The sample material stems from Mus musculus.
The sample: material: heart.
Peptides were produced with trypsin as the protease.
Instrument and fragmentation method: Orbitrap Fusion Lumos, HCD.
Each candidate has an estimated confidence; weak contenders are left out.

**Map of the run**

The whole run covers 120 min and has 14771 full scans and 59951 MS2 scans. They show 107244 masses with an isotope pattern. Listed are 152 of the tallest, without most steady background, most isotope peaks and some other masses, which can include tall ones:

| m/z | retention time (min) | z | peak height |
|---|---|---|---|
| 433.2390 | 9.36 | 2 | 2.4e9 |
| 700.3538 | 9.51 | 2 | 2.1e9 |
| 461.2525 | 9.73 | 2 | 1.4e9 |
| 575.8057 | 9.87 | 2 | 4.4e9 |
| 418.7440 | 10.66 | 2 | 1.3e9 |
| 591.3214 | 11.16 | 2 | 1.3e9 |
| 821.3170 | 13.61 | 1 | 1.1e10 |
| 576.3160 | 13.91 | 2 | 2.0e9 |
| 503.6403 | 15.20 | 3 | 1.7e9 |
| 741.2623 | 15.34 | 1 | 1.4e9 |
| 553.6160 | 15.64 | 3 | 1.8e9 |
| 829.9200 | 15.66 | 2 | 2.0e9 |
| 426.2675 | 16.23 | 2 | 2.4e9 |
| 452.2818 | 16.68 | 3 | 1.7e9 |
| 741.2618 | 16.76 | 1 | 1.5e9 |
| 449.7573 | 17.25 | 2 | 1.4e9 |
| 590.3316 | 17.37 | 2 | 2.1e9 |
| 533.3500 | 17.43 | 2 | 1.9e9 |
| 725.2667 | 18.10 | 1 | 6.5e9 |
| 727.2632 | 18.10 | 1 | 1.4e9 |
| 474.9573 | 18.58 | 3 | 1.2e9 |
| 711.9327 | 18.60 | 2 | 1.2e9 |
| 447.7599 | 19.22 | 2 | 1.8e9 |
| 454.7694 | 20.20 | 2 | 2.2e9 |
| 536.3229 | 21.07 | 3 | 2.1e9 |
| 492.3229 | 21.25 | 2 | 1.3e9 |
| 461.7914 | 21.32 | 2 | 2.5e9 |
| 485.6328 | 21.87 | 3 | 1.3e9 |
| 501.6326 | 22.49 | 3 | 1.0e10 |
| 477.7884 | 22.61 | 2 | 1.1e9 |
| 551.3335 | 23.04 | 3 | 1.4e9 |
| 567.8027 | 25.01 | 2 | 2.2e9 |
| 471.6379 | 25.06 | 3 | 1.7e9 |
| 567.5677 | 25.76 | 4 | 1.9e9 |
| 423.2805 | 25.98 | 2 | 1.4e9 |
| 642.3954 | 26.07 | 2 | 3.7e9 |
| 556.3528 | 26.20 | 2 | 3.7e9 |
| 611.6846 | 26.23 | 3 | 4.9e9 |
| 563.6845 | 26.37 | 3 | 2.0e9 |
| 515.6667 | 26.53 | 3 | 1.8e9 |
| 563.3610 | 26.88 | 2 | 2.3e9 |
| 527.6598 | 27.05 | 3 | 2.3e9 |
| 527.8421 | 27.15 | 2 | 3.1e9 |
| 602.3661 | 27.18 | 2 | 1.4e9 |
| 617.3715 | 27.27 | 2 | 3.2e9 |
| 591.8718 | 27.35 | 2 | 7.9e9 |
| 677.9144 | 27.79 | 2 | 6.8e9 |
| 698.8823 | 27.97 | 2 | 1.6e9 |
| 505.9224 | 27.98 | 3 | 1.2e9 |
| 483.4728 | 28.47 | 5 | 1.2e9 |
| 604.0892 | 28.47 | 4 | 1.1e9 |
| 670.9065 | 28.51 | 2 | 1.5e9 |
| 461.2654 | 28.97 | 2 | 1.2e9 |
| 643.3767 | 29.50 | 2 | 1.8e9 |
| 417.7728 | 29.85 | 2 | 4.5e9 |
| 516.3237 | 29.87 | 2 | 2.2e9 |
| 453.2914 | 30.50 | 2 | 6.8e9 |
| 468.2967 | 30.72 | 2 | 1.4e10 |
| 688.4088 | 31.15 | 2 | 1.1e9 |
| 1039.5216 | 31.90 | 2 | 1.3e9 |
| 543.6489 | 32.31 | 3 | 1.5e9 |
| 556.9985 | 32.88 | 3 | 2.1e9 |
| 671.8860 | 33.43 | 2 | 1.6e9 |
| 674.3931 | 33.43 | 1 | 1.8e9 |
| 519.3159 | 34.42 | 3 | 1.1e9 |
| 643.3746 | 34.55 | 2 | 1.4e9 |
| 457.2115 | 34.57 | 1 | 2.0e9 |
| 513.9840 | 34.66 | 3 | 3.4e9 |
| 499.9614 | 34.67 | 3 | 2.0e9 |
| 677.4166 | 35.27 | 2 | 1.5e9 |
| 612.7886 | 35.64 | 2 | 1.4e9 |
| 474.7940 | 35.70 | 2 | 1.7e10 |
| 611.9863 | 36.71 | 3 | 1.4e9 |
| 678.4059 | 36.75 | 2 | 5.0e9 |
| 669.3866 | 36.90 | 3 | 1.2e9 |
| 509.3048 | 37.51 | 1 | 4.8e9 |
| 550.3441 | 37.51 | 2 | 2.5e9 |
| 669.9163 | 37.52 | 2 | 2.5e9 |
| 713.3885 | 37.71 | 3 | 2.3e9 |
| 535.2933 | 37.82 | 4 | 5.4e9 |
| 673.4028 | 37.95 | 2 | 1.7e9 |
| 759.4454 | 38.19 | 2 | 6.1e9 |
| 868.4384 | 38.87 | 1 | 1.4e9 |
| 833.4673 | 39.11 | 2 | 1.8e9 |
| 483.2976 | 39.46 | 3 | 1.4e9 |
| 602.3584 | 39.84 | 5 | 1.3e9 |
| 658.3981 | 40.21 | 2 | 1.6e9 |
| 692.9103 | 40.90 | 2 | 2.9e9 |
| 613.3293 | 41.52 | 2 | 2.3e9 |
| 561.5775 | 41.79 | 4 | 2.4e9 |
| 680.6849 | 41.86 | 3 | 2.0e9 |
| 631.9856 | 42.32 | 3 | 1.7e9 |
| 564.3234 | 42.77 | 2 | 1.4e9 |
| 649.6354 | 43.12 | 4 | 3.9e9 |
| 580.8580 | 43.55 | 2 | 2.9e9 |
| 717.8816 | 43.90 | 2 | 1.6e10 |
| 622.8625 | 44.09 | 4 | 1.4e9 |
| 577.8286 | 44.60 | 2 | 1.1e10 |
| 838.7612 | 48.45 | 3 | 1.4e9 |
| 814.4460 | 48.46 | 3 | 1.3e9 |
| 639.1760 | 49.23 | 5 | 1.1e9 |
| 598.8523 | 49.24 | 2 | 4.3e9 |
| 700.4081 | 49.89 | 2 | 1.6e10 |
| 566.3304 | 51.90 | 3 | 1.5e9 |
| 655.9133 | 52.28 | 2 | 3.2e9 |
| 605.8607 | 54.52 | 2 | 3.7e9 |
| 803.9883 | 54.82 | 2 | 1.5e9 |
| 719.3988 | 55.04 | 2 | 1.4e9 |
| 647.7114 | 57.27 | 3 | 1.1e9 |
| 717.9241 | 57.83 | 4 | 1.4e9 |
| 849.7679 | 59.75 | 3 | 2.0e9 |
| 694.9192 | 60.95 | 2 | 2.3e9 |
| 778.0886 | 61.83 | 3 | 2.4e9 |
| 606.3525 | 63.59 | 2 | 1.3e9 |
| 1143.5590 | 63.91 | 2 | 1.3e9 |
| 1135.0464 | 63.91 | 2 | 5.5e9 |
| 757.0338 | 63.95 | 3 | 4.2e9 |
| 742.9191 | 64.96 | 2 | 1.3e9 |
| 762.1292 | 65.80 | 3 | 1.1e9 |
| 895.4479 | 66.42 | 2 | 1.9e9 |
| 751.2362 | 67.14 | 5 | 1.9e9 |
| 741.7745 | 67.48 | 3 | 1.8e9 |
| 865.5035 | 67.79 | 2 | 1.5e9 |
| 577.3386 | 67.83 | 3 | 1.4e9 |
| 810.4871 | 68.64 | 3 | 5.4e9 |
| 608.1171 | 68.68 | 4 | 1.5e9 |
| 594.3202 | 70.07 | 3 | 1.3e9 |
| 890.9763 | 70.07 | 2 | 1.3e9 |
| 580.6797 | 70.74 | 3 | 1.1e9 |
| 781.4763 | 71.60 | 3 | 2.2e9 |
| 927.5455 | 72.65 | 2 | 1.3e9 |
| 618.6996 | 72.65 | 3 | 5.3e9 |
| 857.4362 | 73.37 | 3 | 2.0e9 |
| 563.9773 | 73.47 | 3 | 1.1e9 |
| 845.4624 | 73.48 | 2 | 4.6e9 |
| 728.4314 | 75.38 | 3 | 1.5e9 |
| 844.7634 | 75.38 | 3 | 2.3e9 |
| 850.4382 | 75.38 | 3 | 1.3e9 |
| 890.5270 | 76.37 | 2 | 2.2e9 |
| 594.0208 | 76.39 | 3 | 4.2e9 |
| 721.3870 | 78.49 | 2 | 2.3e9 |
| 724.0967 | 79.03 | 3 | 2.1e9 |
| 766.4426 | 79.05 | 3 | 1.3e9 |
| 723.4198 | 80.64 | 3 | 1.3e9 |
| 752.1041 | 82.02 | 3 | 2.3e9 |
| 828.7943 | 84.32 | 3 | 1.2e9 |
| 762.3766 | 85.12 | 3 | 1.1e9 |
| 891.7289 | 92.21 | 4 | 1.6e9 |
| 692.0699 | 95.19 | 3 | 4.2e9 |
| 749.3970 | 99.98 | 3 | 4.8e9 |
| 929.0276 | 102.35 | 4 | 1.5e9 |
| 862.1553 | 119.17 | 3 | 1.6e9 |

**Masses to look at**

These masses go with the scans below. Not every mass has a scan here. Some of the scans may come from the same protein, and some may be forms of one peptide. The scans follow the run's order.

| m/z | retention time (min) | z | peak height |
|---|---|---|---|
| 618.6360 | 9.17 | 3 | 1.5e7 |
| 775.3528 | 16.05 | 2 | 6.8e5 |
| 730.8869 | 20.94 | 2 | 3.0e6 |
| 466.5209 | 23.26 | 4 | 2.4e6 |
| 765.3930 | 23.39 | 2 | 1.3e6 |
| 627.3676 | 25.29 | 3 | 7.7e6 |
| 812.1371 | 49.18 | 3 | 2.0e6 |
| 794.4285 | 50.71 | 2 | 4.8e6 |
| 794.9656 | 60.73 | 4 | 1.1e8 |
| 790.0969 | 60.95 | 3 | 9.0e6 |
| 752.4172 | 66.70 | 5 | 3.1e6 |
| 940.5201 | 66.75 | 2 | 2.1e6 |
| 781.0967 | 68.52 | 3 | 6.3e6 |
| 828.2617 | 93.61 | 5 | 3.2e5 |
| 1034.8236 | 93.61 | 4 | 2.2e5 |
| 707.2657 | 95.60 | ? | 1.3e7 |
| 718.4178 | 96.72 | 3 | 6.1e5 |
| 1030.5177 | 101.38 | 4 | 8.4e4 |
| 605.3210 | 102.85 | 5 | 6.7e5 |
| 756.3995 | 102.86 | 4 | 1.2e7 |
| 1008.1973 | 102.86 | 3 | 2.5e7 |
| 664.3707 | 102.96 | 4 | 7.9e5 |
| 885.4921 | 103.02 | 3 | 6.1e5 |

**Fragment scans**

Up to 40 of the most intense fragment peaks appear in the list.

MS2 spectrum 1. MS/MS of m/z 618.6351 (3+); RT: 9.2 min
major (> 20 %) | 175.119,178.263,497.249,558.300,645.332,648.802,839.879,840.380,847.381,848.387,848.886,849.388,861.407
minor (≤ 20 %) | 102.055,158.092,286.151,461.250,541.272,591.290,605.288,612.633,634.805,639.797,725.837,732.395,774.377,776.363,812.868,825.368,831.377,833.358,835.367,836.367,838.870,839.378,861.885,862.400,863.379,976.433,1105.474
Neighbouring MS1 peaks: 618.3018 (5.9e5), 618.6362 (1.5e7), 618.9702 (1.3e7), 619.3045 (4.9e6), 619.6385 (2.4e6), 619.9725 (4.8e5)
Peaks accounted for:
ion	m/z
y1 +R	175.119
y4 +GTQ	461.250
y5 +P	558.300
y6 +S	645.332
y7 +E	774.377
y8 +S	861.407
y9 +D	976.433
y10 +E	1105.474
b7(2+)	497.249
b9(2+) +SE	605.288
b10(2+) +S	648.802
b12(2+) +PG	725.837
b13(2+) +T	776.363
y1-NH3	158.092
y2-NH3	286.151
y5-NH3	541.272
b5-NH3	732.395
b10-H2O(2+)	639.797
parent-H2O(3+)	612.633
imm(E)	102.055
Suggested sequence: [TMTpro]-SSGGREDSESPGTQR
P(correct): 99%

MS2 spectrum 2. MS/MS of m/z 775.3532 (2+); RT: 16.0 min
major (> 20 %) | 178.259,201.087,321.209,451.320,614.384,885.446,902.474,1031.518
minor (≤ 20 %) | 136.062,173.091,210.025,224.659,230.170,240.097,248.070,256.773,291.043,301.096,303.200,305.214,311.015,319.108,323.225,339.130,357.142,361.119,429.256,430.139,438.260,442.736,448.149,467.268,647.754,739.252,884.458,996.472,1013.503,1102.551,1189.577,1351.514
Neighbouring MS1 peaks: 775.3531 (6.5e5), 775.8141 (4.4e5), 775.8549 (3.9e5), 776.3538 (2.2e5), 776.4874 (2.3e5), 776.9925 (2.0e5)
Peaks accounted for:
ion	m/z
y1 +K[TMTpro]	451.320
y2 +Y	614.384
y4 +QC[Carbamidomethyl]	902.474
y5 +E	1031.518
y6 +A	1102.551
y7 +S	1189.577
b2 +AE	201.087
b3 +C[Carbamidomethyl]	361.119
b4 +S	448.149
y4-H2O	884.458
y4-NH3	885.446
y5-H2O	1013.503
b4-H2O	430.139
a2	173.091
internal C[Carbamidomethyl]S	248.070
internal C[Carbamidomethyl]SA-H2O	301.096
internal C[Carbamidomethyl]SA	319.108
whole tag	305.214
Suggested sequence: AEC[Carbamidomethyl]SAEQC[Carbamidomethyl]YK[TMTpro]
P(correct): 99%

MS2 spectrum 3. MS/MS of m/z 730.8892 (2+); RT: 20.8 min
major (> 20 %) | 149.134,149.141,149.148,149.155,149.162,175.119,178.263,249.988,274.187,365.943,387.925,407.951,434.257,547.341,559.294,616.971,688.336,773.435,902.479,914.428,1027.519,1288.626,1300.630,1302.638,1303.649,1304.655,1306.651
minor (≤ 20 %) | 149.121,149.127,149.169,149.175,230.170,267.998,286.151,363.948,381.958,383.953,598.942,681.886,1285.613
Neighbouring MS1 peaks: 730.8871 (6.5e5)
Peaks accounted for:
ion	m/z
y1 +R	175.119
y4 +QQQ	559.294
y5 +E	688.336
y7 +PE	914.428
y8 +L	1027.519
b1 +[TMTpro]-E	434.257
b2 +L	547.341
b4 +PE	773.435
b5 +E	902.479
y2-NH3	286.151
Suggested sequence: [TMTpro]-ELPEEQQQR
P(correct): 99%

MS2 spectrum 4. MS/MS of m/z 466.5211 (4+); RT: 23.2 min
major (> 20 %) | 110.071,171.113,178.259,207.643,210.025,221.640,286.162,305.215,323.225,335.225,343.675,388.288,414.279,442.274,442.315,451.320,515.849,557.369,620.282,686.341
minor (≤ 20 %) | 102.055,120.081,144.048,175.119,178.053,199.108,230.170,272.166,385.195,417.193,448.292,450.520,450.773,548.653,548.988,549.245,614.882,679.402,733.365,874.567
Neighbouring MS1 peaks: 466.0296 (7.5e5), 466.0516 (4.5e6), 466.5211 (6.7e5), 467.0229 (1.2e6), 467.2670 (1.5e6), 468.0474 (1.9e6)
Peaks accounted for:
ion	m/z
y1 +K[TMTpro]	451.320
y2(2+) +K[TMTpro]	442.315
y3(2+) +F	515.849
b1 +[TMTpro]-H	442.274
b1(2+)	221.640
b2(2+) +E	286.162
b3 +D	686.341
b3(2+)	343.675
b4(2+) +M[Oxidation]	417.193
a1	414.279
parent-CH4SO(4+)	450.520
imm(E)	102.055
imm(H)	110.071
imm(F)	120.081
whole tag	305.215
parent-CH4SO(4+)+i	450.773
Suggested sequence: [TMTpro]-HEDM[Oxidation]FK[TMTpro]K[TMTpro]
P(correct): 99%

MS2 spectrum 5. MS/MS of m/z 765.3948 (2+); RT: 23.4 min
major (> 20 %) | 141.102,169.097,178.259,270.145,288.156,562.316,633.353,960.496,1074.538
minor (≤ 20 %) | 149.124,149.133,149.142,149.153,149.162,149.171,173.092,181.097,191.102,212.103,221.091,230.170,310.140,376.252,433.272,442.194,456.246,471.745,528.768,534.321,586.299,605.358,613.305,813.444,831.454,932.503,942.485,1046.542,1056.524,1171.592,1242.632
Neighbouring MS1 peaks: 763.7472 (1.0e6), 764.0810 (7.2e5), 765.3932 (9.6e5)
Peaks accounted for:
ion	m/z
y2 +AT	191.102
y3 +P	288.156
y5 +PA	456.246
b1 +[TMTpro]-A	376.252
b2 +G	433.272
b3 +E	562.316
b4 +A	633.353
b6 +PT	831.454
b7 +E	960.496
b8 +N	1074.538
b9 +P	1171.592
b10 +A	1242.632
y2-H2O	173.092
y3-H2O	270.145
b6-H2O	813.444
b7-H2O	942.485
b8-H2O	1056.524
a3	534.321
a4	605.358
a7	932.503
a8	1046.542
internal AP-CO	141.102
internal AP	169.097
internal NP	212.103
internal PTEN	442.194
Suggested sequence: [TMTpro]-AGEAPTENPAPAT
P(correct): 99%

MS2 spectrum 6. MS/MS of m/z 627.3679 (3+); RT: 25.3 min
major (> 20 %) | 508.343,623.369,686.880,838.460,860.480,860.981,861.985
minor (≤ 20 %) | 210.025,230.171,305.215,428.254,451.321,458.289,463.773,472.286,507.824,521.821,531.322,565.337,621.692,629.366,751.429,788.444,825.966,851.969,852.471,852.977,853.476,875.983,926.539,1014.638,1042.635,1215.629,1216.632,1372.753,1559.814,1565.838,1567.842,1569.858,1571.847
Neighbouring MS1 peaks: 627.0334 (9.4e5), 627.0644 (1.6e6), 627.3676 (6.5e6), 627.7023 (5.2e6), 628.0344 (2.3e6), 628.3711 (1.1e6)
Peaks accounted for:
ion	m/z
y1 +K[TMTpro]	451.321
y2 +G	508.343
y3 +D	623.369
y4 +Q	751.429
y5 +S	838.460
b6(2+)	472.286
b7 +V	1042.635
b7(2+)	521.821
b8(2+) +S	565.337
b9(2+) +Q	629.366
b10 +D	1372.753
b10(2+)	686.880
b2-NH3	531.322
b5-NH3(2+)	428.254
b6-NH3	926.539
b6-NH3(2+)	463.773
a7	1014.638
parent-NH3(3+)	621.692
whole tag	305.215
Suggested sequence: [TMTpro]-SRPLNAVSQDGK[TMTpro]
P(correct): 99%

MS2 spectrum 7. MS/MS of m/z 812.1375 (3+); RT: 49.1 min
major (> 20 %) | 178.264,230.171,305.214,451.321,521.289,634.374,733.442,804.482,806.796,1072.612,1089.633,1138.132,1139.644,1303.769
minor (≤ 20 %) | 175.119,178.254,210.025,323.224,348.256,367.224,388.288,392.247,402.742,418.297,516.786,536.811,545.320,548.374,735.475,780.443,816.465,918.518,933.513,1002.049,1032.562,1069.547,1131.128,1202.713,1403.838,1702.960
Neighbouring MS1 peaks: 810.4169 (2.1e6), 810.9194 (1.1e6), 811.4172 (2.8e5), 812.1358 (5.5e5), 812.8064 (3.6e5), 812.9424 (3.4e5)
Peaks accounted for:
ion	m/z
y1 +K[TMTpro]	451.321
y3 +QR	735.475
y7	1089.633
y7(2+)	545.320
y8 +L	1202.713
y9 +T	1303.769
b1 +[TMTpro]-S	392.247
b2 +E	521.289
b3 +L	634.374
b4 +V	733.442
b5 +A	804.482
b6 +N	918.518
b7 +N	1032.562
y7-NH3	1072.612
y7-NH3(2+)	536.811
whole tag	305.214
Suggested sequence: [TMTpro]-SELVANNVTLPAGEQRK[TMTpro]
P(correct): 99%

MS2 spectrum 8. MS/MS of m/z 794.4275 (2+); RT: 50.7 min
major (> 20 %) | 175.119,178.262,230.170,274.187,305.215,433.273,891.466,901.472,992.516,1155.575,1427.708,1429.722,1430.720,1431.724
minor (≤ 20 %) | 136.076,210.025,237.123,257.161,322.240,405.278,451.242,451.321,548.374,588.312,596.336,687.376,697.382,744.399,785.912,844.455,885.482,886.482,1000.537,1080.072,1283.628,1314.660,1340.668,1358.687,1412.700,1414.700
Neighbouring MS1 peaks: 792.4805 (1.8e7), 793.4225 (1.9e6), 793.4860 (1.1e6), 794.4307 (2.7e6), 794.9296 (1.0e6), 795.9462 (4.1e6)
Peaks accounted for:
ion	m/z
y1 +R	175.119
y2 +V	274.187
y6	588.312
y7 +V	687.376
y8 +G	744.399
y9 +F	891.466
y10 +T	992.516
y11 +Y	1155.575
b1 +[TMTpro]-Q	433.273
b2 +Y	596.336
b3 +T	697.382
b4 +F	844.455
b5 +G	901.472
b6 +V	1000.537
b10	1314.660
y2-NH3	257.161
a1	405.278
parent-NH3(2+)	785.912
imm(Y)	136.076
whole tag	305.215
Suggested sequence: [TMTpro]-QYTFGVGGAEVR
P(correct): 99%

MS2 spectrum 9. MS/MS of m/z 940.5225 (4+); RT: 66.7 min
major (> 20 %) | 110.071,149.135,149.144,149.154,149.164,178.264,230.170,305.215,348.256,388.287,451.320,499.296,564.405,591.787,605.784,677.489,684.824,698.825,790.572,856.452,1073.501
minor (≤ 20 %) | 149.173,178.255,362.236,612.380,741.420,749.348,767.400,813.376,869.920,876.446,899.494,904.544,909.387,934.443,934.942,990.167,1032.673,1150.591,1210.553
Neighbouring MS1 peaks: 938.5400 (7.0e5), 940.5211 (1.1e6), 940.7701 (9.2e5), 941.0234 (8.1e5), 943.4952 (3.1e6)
Peaks accounted for:
ion	m/z
y1 +K[TMTpro]	451.320
y2 +I	564.405
y3 +L	677.489
y4 +I	790.572
y6 +NQ	1032.673
b1 +[TMTpro]-G	362.236
b2 +H	499.296
b3 +I	612.380
b4 +E	741.420
b5 +D	856.452
b7 +C[Carbamidomethyl]G	1073.501
b8 +H	1210.553
b8(2+)	605.784
b9(2+) +W	698.825
b10(2+) +T	749.348
b11(2+) +Q	813.376
b12(2+) +I	869.920
b13(2+) +E	934.443
b14(2+) +K[TMTpro]	1150.591
b14(3+)	767.400
b17(3+) +PTE	876.446
b20(3+) +VNQ	990.167
imm(H)	110.071
whole tag	305.215
b13(2+)+i	934.942
Suggested sequence: [TMTpro]-GHIEDC[Carbamidomethyl]GHWTQIEK[TMTpro]PTEVNQILIK[TMTpro] selected as M+1
P(correct): 99%

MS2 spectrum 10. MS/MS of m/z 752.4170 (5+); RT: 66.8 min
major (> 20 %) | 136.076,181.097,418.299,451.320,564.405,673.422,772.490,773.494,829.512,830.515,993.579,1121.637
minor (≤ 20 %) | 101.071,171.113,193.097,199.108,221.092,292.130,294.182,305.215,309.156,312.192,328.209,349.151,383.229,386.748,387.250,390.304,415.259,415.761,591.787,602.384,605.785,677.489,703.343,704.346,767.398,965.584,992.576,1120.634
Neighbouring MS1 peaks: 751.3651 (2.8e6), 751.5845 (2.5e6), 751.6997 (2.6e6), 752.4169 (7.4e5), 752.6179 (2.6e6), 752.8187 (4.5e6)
Peaks accounted for:
ion	m/z
y1 +K[TMTpro]	451.320
y2 +I	564.405
y3 +L	677.489
b8(2+)	605.785
b14(3+)	767.398
imm(Q)	101.071
whole tag	305.215
Suggested sequence: [TMTpro]-GHIEDC[Carbamidomethyl]GHWTQIEK[TMTpro]PTEVNQILIK[TMTpro]
P(correct): 60%

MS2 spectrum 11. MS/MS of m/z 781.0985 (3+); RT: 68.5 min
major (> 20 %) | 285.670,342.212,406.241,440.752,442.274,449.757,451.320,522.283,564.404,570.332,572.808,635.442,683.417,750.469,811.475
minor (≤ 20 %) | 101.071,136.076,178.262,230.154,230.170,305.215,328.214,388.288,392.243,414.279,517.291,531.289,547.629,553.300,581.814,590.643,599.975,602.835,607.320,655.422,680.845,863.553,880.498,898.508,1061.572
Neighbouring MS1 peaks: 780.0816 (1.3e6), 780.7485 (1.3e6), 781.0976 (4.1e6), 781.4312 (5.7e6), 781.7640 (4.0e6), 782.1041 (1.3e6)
Peaks accounted for: no assignments
Suggested sequence: unknown

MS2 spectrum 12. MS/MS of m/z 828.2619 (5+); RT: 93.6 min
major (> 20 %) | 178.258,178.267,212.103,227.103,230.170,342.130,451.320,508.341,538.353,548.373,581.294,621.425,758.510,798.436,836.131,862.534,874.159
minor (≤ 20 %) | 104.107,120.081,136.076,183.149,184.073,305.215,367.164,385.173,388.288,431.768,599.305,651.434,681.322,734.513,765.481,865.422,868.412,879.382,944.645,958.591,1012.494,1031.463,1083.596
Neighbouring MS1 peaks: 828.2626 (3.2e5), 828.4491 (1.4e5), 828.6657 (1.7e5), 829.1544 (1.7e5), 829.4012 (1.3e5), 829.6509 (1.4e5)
Peaks accounted for:
ion	m/z
y1 +K[TMTpro]	451.320
y2 +S	538.353
y3 +L	651.434
y4 +N	765.481
y5 +P	862.534
y5(2+)	431.768
b6	865.422
b7 +F	1012.494
b15(2+)	1083.596
b18(3+) +IGG	798.436
b19(3+) +I	836.131
internal PED	342.130
imm(F)	120.081
whole tag	305.215
Suggested sequence: [TMTpro]-ASDETGFIAVHK[TMTpro]ATEIGGILVNTPEDPNLSK[TMTpro] selected as M+1
P(correct): 85%

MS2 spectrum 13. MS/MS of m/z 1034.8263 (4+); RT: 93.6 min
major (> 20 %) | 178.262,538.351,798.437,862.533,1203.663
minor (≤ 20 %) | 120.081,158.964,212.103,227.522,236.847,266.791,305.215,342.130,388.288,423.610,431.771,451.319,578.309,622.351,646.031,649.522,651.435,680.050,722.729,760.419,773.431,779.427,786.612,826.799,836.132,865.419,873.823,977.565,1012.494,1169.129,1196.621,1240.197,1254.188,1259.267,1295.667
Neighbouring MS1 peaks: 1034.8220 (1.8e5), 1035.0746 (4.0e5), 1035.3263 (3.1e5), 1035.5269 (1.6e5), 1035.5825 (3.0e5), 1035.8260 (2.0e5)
Peaks accounted for:
ion	m/z
y1 +K[TMTpro]	451.319
y2 +S	538.351
y3 +L	651.435
y5 +PN	862.533
y5(2+)	431.771
y6 +D	977.565
y8 +PE	1203.663
b3 +[TMTpro]-ASD	578.309
b6 +ETG	865.419
b7 +F	1012.494
b9 +IA	1196.621
b10 +V	1295.667
b12(3+) +HK[TMTpro]	622.351
b13(3+) +A	646.031
b15(3+) +TE	722.729
b16(3+) +I	760.419
b17(3+) +G	779.427
b18(3+) +G	798.437
b19(3+) +I	836.132
b20(3+) +L	873.823
internal PN	212.103
internal PED	342.130
imm(F)	120.081
whole tag	305.215
Suggested sequence: [TMTpro]-ASDETGFIAVHK[TMTpro]ATEIGGILVNTPEDPNLSK[TMTpro]
P(correct): 99%

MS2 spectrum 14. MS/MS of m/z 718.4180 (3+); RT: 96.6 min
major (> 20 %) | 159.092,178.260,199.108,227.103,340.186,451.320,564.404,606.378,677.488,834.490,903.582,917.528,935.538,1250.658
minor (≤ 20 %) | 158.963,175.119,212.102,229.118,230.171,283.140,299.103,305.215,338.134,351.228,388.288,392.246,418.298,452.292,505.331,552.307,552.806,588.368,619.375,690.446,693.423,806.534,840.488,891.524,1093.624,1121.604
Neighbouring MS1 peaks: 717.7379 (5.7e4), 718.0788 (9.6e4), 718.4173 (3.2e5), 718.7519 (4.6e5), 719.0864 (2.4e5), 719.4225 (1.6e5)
Peaks accounted for:
ion	m/z
y1 +K[TMTpro]	451.320
y2 +L	564.404
y3 +L	677.488
y4 +E	806.534
y5 +P	903.582
y5(2+)	452.292
b1 +[TMTpro]-S	392.246
b2 +L	505.331
b3 +T	606.378
b5 +LD	834.490
b6 +T	935.538
b8 +WE	1250.658
b3-H2O	588.368
b6-H2O	917.528
internal EP-CO	199.108
internal EP	227.103
internal LD	229.118
internal PEL	340.186
imm(W)	159.092
whole tag	305.215
Suggested sequence: [TMTpro]-SLTLDTWEPELLK[TMTpro]
P(correct): 99%

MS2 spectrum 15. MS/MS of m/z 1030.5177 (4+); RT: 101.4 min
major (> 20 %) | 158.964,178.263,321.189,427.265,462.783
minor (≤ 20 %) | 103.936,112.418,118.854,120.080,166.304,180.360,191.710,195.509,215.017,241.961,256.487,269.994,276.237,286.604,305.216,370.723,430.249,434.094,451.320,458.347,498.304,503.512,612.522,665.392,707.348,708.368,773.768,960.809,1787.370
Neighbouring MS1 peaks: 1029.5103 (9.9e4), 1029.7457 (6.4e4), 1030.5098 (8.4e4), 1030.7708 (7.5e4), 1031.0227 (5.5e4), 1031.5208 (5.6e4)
Peaks accounted for:
ion	m/z
y5	708.368
b3(2+) +[TMTpro]-HQA	321.189
b4(2+) +V	370.723
b5(2+) +L	427.265
b6(2+) +A	462.783
b7(2+) +A	498.304
b29(2+)	1787.370
imm(F)	120.080
whole tag	305.216
Suggested sequence: [TMTpro]-HQAVLAALFGEEM[Oxidation]IDEMSEEAPRPLPLDYEQIR selected as M+1
P(correct): 25%
Runners-up: [TMTpro]-HQAVLAALFGEEMIDEM[Oxidation]SEEAPRPLPLDYEQIR selected as M+1 (25%)
These differ only in where the modification sits.

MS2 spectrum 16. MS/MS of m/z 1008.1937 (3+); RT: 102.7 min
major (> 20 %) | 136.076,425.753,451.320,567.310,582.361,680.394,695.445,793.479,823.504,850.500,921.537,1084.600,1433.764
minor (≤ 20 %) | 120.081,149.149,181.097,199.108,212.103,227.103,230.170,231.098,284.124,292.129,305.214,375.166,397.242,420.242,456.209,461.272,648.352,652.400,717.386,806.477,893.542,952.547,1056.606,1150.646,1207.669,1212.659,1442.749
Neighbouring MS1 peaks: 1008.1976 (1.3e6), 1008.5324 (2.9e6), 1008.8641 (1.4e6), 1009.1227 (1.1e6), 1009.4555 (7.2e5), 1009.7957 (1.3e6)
Peaks accounted for:
ion	m/z
y1 +K[TMTpro]	451.320
y2 +M	582.361
y3 +L	695.445
y4 +Q	823.504
y5 +E	952.547
y7 +PT	1150.646
y8 +G	1207.669
y10 +PE	1433.764
y10(2+)	717.386
b1 +[TMTpro]-D	420.242
b2 +F	567.310
b3 +L	680.394
b4 +L	793.479
b5 +G	850.500
b6 +A	921.537
b7 +Y	1084.600
b8 +Q	1212.659
b10 +TE	1442.749
y4-NH3	806.477
a3	652.400
a6	893.542
a7	1056.606
internal PT-H2O	181.097
internal PT	199.108
internal PE	227.103
internal TE	231.098
internal PEG	284.124
internal YQ	292.129
internal PTEQ	456.209
imm(F)	120.081
imm(Y)	136.076
whole tag	305.214
Suggested sequence: [TMTpro]-DFLLGAYQTEFPEGPTEQLMK[TMTpro]
P(correct): 99%

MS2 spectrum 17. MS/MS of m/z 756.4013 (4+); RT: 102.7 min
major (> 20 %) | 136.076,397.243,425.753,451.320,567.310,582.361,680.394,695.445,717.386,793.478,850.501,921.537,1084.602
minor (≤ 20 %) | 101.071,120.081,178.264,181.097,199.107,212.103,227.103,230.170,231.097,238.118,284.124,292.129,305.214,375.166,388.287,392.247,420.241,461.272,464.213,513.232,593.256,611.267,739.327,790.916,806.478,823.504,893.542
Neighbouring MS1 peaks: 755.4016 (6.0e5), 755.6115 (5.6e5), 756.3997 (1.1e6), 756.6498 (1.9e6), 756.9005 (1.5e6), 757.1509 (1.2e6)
The same neutral mass as scan 16, at another charge and at about the same time. The peaks in common include scan 16's b5, b6, b7, y1, y2, y3, y4 and y10(2+).
Peaks accounted for:
ion	m/z
y1 +K[TMTpro]	451.320
y2 +M	582.361
y3 +L	695.445
y4 +Q	823.504
y10(2+)	717.386
y11(2+) +F	790.916
b1 +[TMTpro]-D	420.241
b2 +F	567.310
b3 +L	680.394
b4 +L	793.478
b5 +G	850.501
b6 +A	921.537
b7 +Y	1084.602
y4-NH3	806.478
a1	392.247
a6	893.542
internal PT-H2O	181.097
internal PT	199.107
internal PE	227.103
internal TE	231.097
internal PEG	284.124
internal YQ	292.129
internal AYQT	464.213
internal PEGPTE	611.267
imm(Q)	101.071
imm(F)	120.081
imm(Y)	136.076
whole tag	305.214
Suggested sequence: [TMTpro]-DFLLGAYQTEFPEGPTEQLMK[TMTpro]
P(correct): 99%

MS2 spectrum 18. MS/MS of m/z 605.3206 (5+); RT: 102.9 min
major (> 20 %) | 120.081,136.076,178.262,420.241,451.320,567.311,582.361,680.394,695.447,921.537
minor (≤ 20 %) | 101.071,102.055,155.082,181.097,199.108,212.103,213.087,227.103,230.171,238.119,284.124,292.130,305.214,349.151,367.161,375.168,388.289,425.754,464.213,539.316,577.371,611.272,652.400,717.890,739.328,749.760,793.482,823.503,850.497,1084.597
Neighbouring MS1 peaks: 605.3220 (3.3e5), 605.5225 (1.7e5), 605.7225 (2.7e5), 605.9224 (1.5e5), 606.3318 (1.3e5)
The same neutral mass as scan 16, in a different charge state and at about the same time. Recurring here: that scan's b4, b5, b6, b7, y1, y2, y3 and y4.
Peaks accounted for:
ion	m/z
y1 +K[TMTpro]	451.320
y2 +M	582.361
y3 +L	695.447
y4 +Q	823.503
b1 +[TMTpro]-D	420.241
b2 +F	567.311
b3 +L	680.394
b4 +L	793.482
b5 +G	850.497
b6 +A	921.537
b7 +Y	1084.597
a2	539.316
a3	652.400
internal GP	155.082
internal PT-H2O	181.097
internal PT	199.108
internal PE	227.103
internal PEG	284.124
internal YQ	292.130
internal AYQT	464.213
internal PEGPTE	611.272
imm(Q)	101.071
imm(E)	102.055
imm(F)	120.081
imm(Y)	136.076
whole tag	305.214
Suggested sequence: [TMTpro]-DFLLGAYQTEFPEGPTEQLMK[TMTpro]
P(correct): 99%

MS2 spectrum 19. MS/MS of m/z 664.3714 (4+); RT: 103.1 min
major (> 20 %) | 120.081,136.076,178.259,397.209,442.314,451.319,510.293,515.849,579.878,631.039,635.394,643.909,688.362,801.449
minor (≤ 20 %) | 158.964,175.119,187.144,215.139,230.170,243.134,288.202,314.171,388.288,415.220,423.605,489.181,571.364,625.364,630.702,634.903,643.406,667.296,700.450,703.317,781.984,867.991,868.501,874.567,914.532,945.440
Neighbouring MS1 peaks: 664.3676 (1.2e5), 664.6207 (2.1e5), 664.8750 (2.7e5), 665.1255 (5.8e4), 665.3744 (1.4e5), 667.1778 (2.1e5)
Peaks accounted for:
ion	m/z
y1 +K[TMTpro]	451.319
y2(2+) +K[TMTpro]	442.314
y3(2+) +F	515.849
y4(2+) +Q	579.878
y5(2+) +Q	643.909
y6(2+) +I	700.450
y7(2+) +Y	781.984
b2 +IT	215.139
b6	703.317
b8 +IE	945.440
y4-NH3(2+)	571.364
y5-NH3(2+)	635.394
a2	187.144
internal TEEE	489.181
imm(F)	120.081
imm(Y)	136.076
Suggested sequence: ITTEEEIEFYIQQFK[TMTpro]K[TMTpro]
P(correct): 99%

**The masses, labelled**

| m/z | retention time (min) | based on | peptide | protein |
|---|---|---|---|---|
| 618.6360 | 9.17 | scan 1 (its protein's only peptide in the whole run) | [TMTpro]-SSGGREDSESPGTQR | Jpt1 (rests on one peptide) |
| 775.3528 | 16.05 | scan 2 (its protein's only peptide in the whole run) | AEC[Carbamidomethyl]SAEQC[Carbamidomethyl]YK[TMTpro] | Me1 (rests on one peptide) |
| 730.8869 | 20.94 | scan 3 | [TMTpro]-ELPEEQQQR | Ppp6r1 |
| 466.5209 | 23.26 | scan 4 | [TMTpro]-HEDM[Oxidation]FK[TMTpro]K[TMTpro] | Crp |
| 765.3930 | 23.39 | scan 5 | [TMTpro]-AGEAPTENPAPAT | Ybx3 |
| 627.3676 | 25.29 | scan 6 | [TMTpro]-SRPLNAVSQDGK[TMTpro] | Ybx3 |
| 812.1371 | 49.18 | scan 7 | [TMTpro]-SELVANNVTLPAGEQRK[TMTpro] | Tmpo |
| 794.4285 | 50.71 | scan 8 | [TMTpro]-QYTFGVGGAEVR | Crp |
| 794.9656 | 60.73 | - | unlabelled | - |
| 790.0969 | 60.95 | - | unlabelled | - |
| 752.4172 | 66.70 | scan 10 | [TMTpro]-GHIEDC[Carbamidomethyl]GHWTQIEK[TMTpro]PTEVNQILIK[TMTpro] (uncertain) | Ephx2, if the peptide is right |
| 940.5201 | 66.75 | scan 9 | [TMTpro]-GHIEDC[Carbamidomethyl]GHWTQIEK[TMTpro]PTEVNQILIK[TMTpro] selected as M+1 | Ephx2 |
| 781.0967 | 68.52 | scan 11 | unlabelled | - |
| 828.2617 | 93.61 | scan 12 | [TMTpro]-ASDETGFIAVHK[TMTpro]ATEIGGILVNTPEDPNLSK[TMTpro] selected as M+1 | Ephx2 |
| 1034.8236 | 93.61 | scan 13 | [TMTpro]-ASDETGFIAVHK[TMTpro]ATEIGGILVNTPEDPNLSK[TMTpro] | Ephx2 |
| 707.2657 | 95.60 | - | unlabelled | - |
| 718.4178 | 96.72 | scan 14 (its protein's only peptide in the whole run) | [TMTpro]-SLTLDTWEPELLK[TMTpro] | Acap2 (rests on one peptide) |
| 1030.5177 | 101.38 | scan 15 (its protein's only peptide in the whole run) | [TMTpro]-HQAVLAALFGEEM[Oxidation]IDEMSEEAPRPLPLDYEQIR selected as M+1 (only a guess) | Mmrn2, if the peptide is right (rests on one peptide) |
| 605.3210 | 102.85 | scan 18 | [TMTpro]-DFLLGAYQTEFPEGPTEQLMK[TMTpro] | Ephx2 |
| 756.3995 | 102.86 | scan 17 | [TMTpro]-DFLLGAYQTEFPEGPTEQLMK[TMTpro] | Ephx2 |
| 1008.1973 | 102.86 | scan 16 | [TMTpro]-DFLLGAYQTEFPEGPTEQLMK[TMTpro] | Ephx2 |
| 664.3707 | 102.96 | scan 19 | ITTEEEIEFYIQQFK[TMTpro]K[TMTpro] | Ephx2 |
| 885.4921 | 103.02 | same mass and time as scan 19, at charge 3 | ITTEEEIEFYIQQFK[TMTpro]K[TMTpro] | Ephx2 |

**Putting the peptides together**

- Scans 4 and 8: 2 peptides of C-reactive protein (Crp, P14847). These scans cover residues 20-26 and 91-102 of its 225 residues.
- Scans 5 and 6: 2 peptides of Y-box-binding protein 3 (Ybx3, Q9JKB3). These scans cover residues 328-339 and 343-355 of its 361 residues.
- Scans 9, 12, 13, 16, 17, 18 and 19: 4 peptides of Bifunctional epoxide hydrolase 2 (Ephx2, P34914). These scans cover residues 35-55, 409-455 and 516-539 of its 554 residues. Scan 10 may belong here too.